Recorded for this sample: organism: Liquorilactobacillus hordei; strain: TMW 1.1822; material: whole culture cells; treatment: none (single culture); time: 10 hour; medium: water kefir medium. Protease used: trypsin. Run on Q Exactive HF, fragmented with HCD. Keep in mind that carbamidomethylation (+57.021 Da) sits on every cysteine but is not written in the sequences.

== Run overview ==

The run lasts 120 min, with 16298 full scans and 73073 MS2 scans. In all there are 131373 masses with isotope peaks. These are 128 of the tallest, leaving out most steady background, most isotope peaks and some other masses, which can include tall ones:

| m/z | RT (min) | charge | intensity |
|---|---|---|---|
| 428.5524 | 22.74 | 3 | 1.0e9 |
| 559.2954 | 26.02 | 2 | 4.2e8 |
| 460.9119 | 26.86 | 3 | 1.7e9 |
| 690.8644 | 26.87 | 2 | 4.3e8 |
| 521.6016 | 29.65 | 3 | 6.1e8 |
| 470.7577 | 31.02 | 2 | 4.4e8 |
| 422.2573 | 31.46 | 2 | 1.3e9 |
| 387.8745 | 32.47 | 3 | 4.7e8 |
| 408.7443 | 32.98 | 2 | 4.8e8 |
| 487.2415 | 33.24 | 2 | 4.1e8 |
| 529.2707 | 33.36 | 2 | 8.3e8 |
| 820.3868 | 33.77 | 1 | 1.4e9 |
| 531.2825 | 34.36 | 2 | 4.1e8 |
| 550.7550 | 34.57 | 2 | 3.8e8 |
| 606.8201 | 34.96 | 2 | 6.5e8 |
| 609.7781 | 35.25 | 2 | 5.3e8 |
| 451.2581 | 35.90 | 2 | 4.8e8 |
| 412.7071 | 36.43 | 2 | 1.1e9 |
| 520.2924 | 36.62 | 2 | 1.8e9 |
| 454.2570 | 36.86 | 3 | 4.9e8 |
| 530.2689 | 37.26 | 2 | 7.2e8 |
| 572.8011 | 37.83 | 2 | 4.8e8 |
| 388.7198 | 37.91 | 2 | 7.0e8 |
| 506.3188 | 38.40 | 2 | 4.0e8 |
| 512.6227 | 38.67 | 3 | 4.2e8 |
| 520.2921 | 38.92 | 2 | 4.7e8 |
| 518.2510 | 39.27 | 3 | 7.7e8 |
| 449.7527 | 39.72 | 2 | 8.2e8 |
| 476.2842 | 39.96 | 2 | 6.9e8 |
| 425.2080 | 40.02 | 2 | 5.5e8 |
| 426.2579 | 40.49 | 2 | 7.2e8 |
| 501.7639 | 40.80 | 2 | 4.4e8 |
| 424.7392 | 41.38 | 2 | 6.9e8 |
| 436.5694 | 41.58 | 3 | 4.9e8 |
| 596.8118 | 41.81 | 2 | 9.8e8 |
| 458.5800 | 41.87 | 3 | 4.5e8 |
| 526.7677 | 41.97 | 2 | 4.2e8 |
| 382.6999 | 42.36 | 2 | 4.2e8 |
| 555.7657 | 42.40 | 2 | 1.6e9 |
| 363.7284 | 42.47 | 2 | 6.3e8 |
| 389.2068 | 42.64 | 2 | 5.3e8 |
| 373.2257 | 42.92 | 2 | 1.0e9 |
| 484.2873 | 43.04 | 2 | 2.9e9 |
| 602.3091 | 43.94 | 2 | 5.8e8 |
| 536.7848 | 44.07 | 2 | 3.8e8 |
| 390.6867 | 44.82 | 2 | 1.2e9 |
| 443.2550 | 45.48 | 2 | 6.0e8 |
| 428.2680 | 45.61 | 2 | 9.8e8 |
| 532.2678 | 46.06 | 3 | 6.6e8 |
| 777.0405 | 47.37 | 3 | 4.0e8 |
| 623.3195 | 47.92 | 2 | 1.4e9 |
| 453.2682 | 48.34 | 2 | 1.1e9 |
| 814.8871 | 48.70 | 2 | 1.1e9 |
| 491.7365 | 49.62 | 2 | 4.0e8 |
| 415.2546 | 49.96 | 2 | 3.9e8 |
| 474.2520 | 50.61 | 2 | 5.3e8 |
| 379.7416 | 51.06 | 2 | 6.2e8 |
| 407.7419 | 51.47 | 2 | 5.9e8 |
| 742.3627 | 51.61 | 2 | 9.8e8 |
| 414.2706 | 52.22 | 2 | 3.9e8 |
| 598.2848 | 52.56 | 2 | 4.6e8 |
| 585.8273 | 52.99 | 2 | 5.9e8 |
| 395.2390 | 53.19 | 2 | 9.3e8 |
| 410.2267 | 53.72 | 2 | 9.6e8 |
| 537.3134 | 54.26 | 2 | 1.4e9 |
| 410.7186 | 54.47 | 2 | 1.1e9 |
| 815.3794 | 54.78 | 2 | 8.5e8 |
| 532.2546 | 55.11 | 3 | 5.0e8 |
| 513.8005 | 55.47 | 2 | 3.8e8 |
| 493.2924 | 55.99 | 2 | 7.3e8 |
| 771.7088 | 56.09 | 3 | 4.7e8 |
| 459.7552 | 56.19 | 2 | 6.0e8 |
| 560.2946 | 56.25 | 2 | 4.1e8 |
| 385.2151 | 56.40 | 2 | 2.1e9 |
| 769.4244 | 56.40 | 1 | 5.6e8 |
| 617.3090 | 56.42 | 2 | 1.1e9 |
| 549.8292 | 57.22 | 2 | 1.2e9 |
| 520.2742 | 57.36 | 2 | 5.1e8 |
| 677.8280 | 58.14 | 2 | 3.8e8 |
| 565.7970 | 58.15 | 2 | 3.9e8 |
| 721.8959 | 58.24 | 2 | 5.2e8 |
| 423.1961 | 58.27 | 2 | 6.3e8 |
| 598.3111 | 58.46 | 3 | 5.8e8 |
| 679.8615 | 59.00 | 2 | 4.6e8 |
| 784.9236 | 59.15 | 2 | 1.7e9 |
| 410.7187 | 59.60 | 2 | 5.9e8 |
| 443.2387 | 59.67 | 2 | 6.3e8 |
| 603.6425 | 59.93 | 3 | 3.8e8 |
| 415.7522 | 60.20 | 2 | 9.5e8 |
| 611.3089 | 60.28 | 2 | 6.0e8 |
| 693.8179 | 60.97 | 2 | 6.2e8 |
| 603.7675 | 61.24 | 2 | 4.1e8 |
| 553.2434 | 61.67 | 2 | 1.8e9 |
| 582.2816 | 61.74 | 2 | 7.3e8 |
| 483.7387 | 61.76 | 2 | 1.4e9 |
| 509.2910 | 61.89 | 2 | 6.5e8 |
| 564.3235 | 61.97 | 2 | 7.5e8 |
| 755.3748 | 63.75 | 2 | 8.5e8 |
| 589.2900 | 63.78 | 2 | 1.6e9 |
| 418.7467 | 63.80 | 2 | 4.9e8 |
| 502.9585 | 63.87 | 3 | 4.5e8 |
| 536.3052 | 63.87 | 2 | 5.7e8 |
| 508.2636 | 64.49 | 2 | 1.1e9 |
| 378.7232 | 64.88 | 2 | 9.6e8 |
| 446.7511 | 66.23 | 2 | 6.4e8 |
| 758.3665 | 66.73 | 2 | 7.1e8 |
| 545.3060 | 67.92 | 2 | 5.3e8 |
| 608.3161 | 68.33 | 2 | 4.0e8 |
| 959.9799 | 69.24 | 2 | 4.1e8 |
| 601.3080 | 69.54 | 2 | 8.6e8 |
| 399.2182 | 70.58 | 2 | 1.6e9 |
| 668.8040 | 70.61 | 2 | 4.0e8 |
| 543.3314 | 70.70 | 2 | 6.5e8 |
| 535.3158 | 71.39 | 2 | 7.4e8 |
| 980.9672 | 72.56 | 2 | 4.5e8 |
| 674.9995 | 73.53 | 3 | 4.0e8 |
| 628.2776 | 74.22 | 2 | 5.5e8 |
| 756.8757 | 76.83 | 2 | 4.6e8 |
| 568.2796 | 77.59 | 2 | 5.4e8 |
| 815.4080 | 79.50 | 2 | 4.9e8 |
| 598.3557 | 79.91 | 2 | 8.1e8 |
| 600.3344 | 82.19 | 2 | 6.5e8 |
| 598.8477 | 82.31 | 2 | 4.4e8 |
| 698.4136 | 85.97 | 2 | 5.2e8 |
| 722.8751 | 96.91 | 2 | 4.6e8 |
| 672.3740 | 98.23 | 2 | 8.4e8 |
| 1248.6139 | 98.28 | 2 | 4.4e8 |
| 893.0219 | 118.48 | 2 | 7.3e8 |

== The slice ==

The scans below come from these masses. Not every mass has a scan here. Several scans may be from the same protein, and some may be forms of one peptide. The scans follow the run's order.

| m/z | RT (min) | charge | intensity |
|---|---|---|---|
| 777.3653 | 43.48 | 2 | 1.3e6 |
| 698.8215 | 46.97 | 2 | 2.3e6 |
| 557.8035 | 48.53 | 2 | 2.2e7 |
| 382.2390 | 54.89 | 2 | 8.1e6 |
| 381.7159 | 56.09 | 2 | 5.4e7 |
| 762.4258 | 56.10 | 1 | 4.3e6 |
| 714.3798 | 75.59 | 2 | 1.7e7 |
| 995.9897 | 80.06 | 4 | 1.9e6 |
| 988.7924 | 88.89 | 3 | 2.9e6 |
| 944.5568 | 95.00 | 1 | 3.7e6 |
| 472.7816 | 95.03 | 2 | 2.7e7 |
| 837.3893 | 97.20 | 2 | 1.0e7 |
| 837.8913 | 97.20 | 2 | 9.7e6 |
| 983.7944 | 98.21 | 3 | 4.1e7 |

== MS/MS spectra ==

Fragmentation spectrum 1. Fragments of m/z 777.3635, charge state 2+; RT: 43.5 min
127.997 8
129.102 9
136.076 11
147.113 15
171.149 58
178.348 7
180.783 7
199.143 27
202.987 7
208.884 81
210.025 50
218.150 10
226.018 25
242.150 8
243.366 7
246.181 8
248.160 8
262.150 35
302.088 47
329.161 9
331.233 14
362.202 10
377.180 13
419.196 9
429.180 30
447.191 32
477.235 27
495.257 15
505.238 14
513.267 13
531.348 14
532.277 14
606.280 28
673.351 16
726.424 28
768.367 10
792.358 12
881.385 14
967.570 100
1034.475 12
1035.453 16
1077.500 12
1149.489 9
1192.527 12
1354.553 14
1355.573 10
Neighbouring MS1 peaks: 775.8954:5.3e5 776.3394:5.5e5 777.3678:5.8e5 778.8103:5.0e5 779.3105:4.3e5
Candidate: RGDEPYYPVN[Deamidated]NTK
Chance of being right: 99%
Close rivals: none
Peak labels:
- 477.235: y4
- 673.351: y6
- 147.113: y1
- 881.385: b7
- 1192.527: b10
- 1077.500: b9
- 136.076: immonium Y
- 362.202: y3
- 768.367: parent-18^2+
- 329.161: b3
- 129.102: y1-18
- 248.160: y2

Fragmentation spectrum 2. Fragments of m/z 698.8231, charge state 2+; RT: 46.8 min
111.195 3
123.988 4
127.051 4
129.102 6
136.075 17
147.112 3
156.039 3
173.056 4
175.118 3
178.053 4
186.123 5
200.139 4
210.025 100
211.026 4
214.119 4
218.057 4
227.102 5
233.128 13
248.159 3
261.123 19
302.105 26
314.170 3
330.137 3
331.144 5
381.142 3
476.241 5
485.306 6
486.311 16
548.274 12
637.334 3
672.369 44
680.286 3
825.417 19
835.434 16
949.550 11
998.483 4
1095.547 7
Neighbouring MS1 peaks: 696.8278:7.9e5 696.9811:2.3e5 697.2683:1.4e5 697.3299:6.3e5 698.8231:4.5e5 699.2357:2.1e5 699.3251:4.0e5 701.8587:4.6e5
Candidate: GDEPYYPVNNTK
Chance of being right: 99%
Close rivals: none
Peak labels:
- 672.369: y6
- 136.075: immonium Y
- 835.434: y7
- 548.274: y9^2+
- 1095.547: y9
- 129.102: y1-18
- 476.241: y4
- 998.483: y8
- 173.056: b2
- 147.112: y1
- 381.142: b4-18
- 248.159: y2

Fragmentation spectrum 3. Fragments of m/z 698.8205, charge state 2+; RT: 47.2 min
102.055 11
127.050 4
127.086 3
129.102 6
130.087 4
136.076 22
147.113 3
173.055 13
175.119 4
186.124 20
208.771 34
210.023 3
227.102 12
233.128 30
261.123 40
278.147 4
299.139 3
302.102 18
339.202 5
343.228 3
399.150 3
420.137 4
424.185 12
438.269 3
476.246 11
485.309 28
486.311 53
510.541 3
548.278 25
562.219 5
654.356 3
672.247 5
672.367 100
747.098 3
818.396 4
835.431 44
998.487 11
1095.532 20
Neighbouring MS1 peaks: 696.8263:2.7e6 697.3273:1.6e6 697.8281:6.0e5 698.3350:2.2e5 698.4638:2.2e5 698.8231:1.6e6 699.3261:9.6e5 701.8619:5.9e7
Same precursor as scan 2 and at about the same time. The peaks in common include that scan's b2, y1, y4, y6, y7, y8 and y9^2+.
Candidate: GDEPYYPVNNTK
Chance of being right: 99%
Close rivals: none
Peak labels:
- 672.367: y6
- 835.431: y7
- 261.123: int(PY)
- 233.128: int(PY-28)
- 548.278: y9^2+
- 136.076: immonium Y
- 302.102: b3
- 173.055: b2
- 227.102: int(EP)
- 424.185: int(PYY)
- 998.487: y8
- 476.246: y4
- 102.055: immonium E
- 129.102: y1-18
- 562.219: b5
- 130.087: y1-17
- 818.396: y7-17
- 399.150: b4
- 654.356: y6-18
- 147.113: y1

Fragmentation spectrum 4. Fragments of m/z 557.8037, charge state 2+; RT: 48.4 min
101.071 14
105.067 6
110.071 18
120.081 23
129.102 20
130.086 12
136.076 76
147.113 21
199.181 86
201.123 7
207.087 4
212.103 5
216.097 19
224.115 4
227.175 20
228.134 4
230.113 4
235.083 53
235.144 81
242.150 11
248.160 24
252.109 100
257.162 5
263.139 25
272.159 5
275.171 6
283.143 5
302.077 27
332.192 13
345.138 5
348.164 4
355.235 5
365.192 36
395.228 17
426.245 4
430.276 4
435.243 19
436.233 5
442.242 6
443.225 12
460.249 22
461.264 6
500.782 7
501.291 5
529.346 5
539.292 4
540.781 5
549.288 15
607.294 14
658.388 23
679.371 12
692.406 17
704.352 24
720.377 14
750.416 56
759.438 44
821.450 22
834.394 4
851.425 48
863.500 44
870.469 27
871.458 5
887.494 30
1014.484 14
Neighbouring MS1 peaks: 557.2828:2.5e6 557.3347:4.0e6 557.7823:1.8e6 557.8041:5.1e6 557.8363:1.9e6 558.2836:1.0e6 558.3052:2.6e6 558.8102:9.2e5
Candidate: NHIAGNIFTK
Chance of being right: 99%
Close rivals: none
Peak labels:
- 252.109: b2
- 750.416: y7
- 235.083: b2-17
- 863.500: y8
- 365.192: b3
- 248.160: y2
- 120.081: immonium F
- 147.113: y1
- 129.102: y1-18
- 110.071: immonium H
- 395.228: y3
- 549.288: parent-17^2+
- 607.294: b6
- 720.377: b7
- 679.371: y6
- 130.086: y1-17
- 242.150: int(IAG)
- 500.782: y9^2+
- 436.233: b4
- 224.115: a2
- 348.164: b3-17
Looks chimeric with: LIQTVVQNAK [z=2] - b2 227.175, y3 332.192, b3 355.235, y4 460.249, y6 658.388, y7 759.438, y8 887.494

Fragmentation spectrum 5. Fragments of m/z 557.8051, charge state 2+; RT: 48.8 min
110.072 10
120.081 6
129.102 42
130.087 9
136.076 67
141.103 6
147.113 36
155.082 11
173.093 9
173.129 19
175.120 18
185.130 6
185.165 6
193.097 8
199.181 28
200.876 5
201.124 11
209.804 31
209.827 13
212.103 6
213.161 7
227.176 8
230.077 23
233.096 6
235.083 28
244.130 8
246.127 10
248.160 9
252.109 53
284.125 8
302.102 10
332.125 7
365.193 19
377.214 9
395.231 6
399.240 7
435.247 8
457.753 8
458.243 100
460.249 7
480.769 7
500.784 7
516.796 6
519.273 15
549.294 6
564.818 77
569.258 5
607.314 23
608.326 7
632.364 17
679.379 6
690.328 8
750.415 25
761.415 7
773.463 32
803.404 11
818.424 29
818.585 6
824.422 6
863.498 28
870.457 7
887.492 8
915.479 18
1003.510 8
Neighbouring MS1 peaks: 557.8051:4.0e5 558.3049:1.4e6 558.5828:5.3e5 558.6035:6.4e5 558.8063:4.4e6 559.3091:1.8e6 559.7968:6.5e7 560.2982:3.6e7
The same precursor as scan 4 and at about the same time. Recurring here: scan 4's b3, y1, y2, y3, y6, y7, y8 and y9^2+.
Candidate: NHIAGNIFTK
Chance of being right: 99%
Close rivals: none
Peak labels:
- 252.109: b2
- 129.102: y1-18
- 147.113: y1
- 863.498: y8
- 235.083: b2-17
- 750.415: y7
- 365.193: b3
- 110.072: immonium H
- 130.087: y1-17
- 248.160: y2
- 500.784: y9^2+
- 395.231: y3
- 120.081: immonium F
- 679.379: y6
- 549.294: parent-17^2+

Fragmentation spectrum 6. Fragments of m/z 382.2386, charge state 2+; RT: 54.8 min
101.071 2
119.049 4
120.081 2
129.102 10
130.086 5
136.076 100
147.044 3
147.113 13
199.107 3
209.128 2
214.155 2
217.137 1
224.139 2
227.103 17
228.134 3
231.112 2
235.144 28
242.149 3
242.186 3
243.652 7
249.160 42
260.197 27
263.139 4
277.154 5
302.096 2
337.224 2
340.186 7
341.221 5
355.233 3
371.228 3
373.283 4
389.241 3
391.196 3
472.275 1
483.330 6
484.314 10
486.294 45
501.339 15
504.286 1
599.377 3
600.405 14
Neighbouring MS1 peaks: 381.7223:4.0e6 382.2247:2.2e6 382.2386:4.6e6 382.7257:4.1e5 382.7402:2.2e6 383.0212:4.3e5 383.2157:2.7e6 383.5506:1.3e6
Candidate: GIGYLIK
Chance of being right: 45%
Close rivals: GIGYIIK - 45%
These differ only by I and L, which have the same mass.
Peak labels under the best match:
- 136.076: immonium Y
- 260.197: y2
- 147.113: y1
- 129.102: y1-18
- 130.086: y1-17
- 373.283: y3
- 242.186: y2-18
- 228.134: b3
- 391.196: b4
- 504.286: b5

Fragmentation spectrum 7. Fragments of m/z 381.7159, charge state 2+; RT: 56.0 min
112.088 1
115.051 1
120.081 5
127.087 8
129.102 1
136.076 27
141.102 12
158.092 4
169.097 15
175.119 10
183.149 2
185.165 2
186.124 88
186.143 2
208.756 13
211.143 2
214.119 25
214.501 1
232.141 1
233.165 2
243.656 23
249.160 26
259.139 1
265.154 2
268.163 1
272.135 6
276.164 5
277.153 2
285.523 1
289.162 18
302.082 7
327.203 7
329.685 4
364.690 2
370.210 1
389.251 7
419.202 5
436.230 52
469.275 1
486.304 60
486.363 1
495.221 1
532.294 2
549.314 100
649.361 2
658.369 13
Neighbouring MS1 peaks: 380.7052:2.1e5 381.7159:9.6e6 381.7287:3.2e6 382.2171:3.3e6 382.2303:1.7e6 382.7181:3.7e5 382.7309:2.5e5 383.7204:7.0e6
Candidate: NVLFGGR
Chance of being right: 99%
Close rivals: none
Peak labels:
- 549.314: y5
- 186.124: a2
- 436.230: y4
- 214.119: b2
- 289.162: y3
- 175.119: y1
- 327.203: b3
- 272.135: y3-17
- 419.202: y4-17
- 120.081: immonium F
- 158.092: y1-17
- 232.141: y2
- 112.088: immonium R-17
- 115.051: int(GG)

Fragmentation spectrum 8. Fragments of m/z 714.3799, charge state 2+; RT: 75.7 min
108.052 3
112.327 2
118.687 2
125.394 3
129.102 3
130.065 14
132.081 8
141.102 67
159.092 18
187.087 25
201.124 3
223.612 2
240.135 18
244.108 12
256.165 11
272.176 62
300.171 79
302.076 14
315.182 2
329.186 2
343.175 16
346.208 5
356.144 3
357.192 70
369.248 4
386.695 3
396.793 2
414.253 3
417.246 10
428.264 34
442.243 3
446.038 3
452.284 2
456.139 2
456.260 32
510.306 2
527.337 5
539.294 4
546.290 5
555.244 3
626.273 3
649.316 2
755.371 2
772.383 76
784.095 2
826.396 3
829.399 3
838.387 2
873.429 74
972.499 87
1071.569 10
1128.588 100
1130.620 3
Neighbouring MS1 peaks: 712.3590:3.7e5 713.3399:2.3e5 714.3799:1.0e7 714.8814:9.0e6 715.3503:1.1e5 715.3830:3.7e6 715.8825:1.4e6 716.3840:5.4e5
Candidate: LWGVVTPEEAQAK
Chance of being right: 99%
Close rivals: none
Peak labels:
- 1128.588: y11
- 972.499: y9
- 300.171: b2
- 772.383: y7
- 873.429: y8
- 357.192: b3
- 272.176: a2
- 428.264: a4
- 456.260: b4
- 159.092: immonium W
- 343.175: int(WGV)
- 244.108: int(WG)
- 256.165: int(GVV)
- 417.246: y4
- 1071.569: y10
- 546.290: y5
- 346.208: y3
- 129.102: y1-18
- 386.695: y7^2+
- 555.244: int(PEEAQ)
- 442.243: int(WGVV)
- 201.124: y2-17
- 356.144: int(PEE)

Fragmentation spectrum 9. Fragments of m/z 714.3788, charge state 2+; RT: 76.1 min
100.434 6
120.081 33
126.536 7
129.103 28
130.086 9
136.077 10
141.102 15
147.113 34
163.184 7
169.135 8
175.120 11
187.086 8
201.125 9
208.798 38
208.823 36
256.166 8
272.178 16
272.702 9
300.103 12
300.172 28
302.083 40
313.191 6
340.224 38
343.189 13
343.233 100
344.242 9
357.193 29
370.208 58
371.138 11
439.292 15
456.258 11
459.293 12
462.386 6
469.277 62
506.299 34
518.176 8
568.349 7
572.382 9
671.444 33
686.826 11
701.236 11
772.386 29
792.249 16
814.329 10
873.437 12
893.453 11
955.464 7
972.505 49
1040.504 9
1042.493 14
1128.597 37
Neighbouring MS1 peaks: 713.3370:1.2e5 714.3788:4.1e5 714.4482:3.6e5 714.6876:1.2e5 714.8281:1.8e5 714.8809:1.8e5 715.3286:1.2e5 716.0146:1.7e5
The same precursor as scan 8 and at about the same time. Recurring here: that scan's b2, b3, b4, y7, y8, y9 and y11.
Candidate: LWGVVTPEEAQAK
Chance of being right: 99%
Close rivals: none
Peak labels:
- 972.505: y9
- 1128.597: y11
- 147.113: y1
- 772.386: y7
- 357.193: b3
- 300.172: b2
- 129.103: y1-18
- 272.178: a2
- 873.437: y8
- 456.258: b4
- 130.086: y1-17
- 201.125: y2-17
- 256.166: int(GVV)
- 955.464: y9-17

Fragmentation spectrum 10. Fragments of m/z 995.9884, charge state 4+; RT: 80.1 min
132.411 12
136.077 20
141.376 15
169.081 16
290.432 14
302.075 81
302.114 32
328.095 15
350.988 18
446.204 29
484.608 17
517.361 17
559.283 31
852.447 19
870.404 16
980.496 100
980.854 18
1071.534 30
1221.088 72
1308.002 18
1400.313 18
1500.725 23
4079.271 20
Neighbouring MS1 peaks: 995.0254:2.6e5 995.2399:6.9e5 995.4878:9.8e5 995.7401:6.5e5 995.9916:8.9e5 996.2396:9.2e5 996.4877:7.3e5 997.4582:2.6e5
Candidate: unidentified

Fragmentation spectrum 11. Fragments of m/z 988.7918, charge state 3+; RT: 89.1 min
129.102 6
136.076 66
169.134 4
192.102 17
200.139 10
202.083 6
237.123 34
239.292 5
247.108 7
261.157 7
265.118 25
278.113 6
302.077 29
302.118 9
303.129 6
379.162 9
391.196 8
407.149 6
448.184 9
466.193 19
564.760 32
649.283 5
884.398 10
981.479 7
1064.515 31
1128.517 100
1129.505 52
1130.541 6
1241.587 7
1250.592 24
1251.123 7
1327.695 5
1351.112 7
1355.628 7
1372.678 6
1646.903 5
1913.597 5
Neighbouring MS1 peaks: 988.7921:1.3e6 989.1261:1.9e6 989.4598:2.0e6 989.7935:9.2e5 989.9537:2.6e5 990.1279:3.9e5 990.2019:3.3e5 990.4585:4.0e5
Candidate: YTNSPVANYHGEIYNLPFNM[Oxidation]NTFNK
Chance of being right: 90%
Close rivals: none
Peak labels:
- 1128.517: y9
- 136.076: immonium Y
- 1129.505: b10-18
- 237.123: a2
- 564.760: y9^2+
- 1064.515: y9-64
- 265.118: b2
- 466.193: b4
- 884.398: y7
- 448.184: b4-18
- 379.162: b3
- 391.196: y3-17
- 1241.587: y10
- 261.157: y2
- 247.108: b2-18
- 1355.628: y11
- 202.083: int(NS)
- 303.129: int(TNS)
- 129.102: y1-18
- 278.113: int(NY)

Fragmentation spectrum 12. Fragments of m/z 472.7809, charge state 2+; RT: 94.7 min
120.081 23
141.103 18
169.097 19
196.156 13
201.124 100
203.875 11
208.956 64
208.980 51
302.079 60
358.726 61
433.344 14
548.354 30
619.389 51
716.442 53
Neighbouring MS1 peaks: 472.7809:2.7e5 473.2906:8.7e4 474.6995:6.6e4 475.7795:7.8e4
Candidate: DLPAFIIR
Chance of being right: 90%
Close rivals: none
Peak labels:
- 201.124: a2
- 358.726: y6^2+
- 716.442: y6
- 619.389: y5
- 548.354: y4
- 120.081: immonium F
- 169.097: int(PA)
- 141.103: int(PA-28)

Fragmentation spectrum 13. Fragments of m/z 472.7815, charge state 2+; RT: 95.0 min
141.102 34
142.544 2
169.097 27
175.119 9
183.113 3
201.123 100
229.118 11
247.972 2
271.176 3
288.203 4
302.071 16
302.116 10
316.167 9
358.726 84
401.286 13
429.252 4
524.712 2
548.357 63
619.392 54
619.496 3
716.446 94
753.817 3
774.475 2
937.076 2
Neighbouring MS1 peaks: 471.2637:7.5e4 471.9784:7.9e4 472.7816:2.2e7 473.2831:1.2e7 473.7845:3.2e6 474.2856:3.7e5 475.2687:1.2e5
Same precursor as scan 12 and at about the same time. Recurring here: scan 12's y4, y5, y6 and y6^2+.
Candidate: DLPAFIIR
Chance of being right: 99%
Close rivals: none
Peak labels:
- 201.123: a2
- 716.446: y6
- 358.726: y6^2+
- 548.357: y4
- 619.392: y5
- 141.102: int(PA-28)
- 169.097: int(PA)
- 401.286: y3
- 229.118: b2
- 175.119: y1
- 316.167: int(PAF)
- 288.203: y2
- 429.252: int(LPAF)
- 271.176: y2-17

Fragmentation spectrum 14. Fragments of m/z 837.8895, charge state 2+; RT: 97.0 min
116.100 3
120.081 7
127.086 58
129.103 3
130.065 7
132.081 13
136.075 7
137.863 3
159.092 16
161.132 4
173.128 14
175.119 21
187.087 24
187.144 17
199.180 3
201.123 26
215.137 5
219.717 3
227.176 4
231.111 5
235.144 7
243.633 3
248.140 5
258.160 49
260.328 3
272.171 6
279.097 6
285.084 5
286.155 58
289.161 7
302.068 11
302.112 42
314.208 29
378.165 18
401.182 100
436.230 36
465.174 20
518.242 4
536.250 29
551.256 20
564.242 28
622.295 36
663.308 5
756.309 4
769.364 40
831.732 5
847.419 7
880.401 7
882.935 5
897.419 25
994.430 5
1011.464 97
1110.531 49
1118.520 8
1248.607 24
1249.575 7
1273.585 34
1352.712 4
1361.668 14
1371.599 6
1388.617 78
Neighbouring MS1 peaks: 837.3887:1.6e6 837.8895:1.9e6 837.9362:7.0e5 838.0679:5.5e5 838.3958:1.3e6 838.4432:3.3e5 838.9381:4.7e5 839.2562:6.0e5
Candidate: VWDYVNQFADFNR at M+1
Chance of being right: 99%
Close rivals: none
Peak labels:
- 401.182: b3
- 1011.464: y8
- 1388.617: y11
- 286.155: b2
- 258.160: a2
- 1110.531: y9
- 302.112: int(WD)
- 769.364: y6
- 622.295: y5
- 436.230: y3
- 1273.585: y10
- 536.250: a4
- 564.242: b4
- 897.419: y7
- 175.119: y1
- 465.174: int(WDY)
- 551.256: y4
- 378.165: int(DYV)
- 159.092: immonium W
- 136.075: immonium Y
- 289.161: y2
- 120.081: immonium F
- 880.401: y7-17
- 1371.599: y11-17
- 279.097: int(DY)
- 994.430: y8-17
- 663.308: b5

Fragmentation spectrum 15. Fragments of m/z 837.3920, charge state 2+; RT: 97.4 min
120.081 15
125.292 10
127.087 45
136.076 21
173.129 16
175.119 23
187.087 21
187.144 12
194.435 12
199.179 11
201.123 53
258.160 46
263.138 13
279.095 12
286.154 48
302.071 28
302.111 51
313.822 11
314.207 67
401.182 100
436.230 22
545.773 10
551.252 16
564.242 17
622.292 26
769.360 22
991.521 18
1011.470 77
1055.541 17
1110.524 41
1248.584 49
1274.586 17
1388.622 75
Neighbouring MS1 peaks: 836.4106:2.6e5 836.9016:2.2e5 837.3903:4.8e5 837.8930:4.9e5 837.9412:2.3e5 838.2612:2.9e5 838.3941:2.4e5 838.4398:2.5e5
Candidate: VWDYVNQFADFNR
Chance of being right: 99%
Close rivals: none
Peak labels:
- 401.182: b3
- 1011.470: y8
- 1388.622: y11
- 302.111: int(WD)
- 286.154: b2
- 258.160: a2
- 1110.524: y9
- 622.292: y5
- 175.119: y1
- 436.230: y3
- 769.360: y6
- 136.076: immonium Y
- 564.242: b4
- 551.252: y4
- 120.081: immonium F
- 263.138: int(YV)
- 279.095: int(DY)

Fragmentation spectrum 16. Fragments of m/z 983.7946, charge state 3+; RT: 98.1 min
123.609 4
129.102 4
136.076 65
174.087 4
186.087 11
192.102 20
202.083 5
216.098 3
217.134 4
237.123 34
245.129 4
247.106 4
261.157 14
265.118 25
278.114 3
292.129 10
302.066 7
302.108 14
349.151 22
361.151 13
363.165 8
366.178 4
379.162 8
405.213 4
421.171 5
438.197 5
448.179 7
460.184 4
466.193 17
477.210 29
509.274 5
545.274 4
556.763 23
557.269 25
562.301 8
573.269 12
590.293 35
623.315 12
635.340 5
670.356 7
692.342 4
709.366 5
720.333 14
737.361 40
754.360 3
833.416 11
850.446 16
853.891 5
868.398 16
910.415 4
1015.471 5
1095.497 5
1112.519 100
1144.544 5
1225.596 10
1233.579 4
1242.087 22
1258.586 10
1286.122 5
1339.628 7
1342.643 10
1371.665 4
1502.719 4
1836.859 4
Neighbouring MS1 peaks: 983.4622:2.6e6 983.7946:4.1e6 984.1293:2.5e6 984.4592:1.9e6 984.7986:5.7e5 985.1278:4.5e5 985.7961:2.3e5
Candidate: YTNSPVANYHGEIYNLPFNMNTFNK at M+1
Chance of being right: 99%
Close rivals: none
Peak labels:
- 1112.519: y9
- 136.076: immonium Y
- 237.123: a2
- 477.210: int(NTFN)
- 557.269: y9^2+ M+1
- 265.118: b2
- 556.763: y9^2+
- 349.151: int(ANY)
- 1242.087: y21^2+
- 466.193: b4
- 868.398: y7
- 261.157: y2
- 361.151: b3-18
- 623.315: y5
- 186.087: int(AN)
- 1225.596: y10
- 1342.643: y23^2+
- 379.162: b3
- 363.165: int(NTF)
- 1339.628: y11
- 448.179: b4-18
- 202.083: int(NS)
- 1015.471: y8
- 509.274: y4
- 438.197: a4
- 853.891: b15-17^2+
- 1095.497: y9-17
- 247.106: b2-18
- 245.129: int(PF)
- 1502.719: y12
- 1836.859: b16
- 1233.579: y21-17^2+
- 217.134: int(PF-28)
- 129.102: y1-18
- 545.274: int(PVANY)
- 174.087: int(NS-28)
- 910.415: b16-17^2+
- 216.098: int(TN)
- 754.360: y6
- 278.114: int(NY)

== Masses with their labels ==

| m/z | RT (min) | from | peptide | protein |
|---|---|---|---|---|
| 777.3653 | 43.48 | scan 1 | RGDEPYYPVN[Deamidated]NTK | UDP-galactopyranose mutase (A0A3Q8CJE6) |
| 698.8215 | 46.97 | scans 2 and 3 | GDEPYYPVNNTK | UDP-galactopyranose mutase (A0A3Q8CJE6) |
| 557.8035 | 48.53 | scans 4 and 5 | NHIAGNIFTK | UDP-galactopyranose mutase (A0A3Q8CJE6) |
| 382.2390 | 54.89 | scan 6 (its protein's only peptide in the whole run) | GIGYLIK (I or L uncertain) | PDR3 (or a close relative) (rests on one peptide) |
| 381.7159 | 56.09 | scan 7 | NVLFGGR | UDP-galactopyranose mutase (A0A3Q8CJE6) |
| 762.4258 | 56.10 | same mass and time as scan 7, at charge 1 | NVLFGGR | UDP-galactopyranose mutase (A0A3Q8CJE6) |
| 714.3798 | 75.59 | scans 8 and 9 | LWGVVTPEEAQAK | UDP-galactopyranose mutase (A0A3Q8CJE6) |
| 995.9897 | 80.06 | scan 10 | unassigned | - |
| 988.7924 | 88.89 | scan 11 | YTNSPVANYHGEIYNLPFNM[Oxidation]NTFNK | UDP-galactopyranose mutase (A0A3Q8CJE6) |
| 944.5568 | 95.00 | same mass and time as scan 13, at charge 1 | DLPAFIIR | UDP-galactopyranose mutase (A0A3Q8CJE6) |
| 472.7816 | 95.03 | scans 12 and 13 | DLPAFIIR | UDP-galactopyranose mutase (A0A3Q8CJE6) |
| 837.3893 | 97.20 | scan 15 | VWDYVNQFADFNR | UDP-galactopyranose mutase (A0A3Q8CJE6) |
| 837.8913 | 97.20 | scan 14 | VWDYVNQFADFNR at M+1 | UDP-galactopyranose mutase (A0A3Q8CJE6) |
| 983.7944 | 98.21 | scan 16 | YTNSPVANYHGEIYNLPFNMNTFNK at M+1 | UDP-galactopyranose mutase (A0A3Q8CJE6) |

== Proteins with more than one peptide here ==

- Scans 1, 2, 3, 4, 5, 7, 8, 9, 11, 12, 13, 14, 15 and 16: 8 peptides of UDP-galactopyranose mutase (BSQ49_00365, A0A3Q8CJE6, Liquorilactobacillus hordei). These scans cover residues 34-43, 65-115, 162-169, 309-321 and 339-345 of its 371 residues.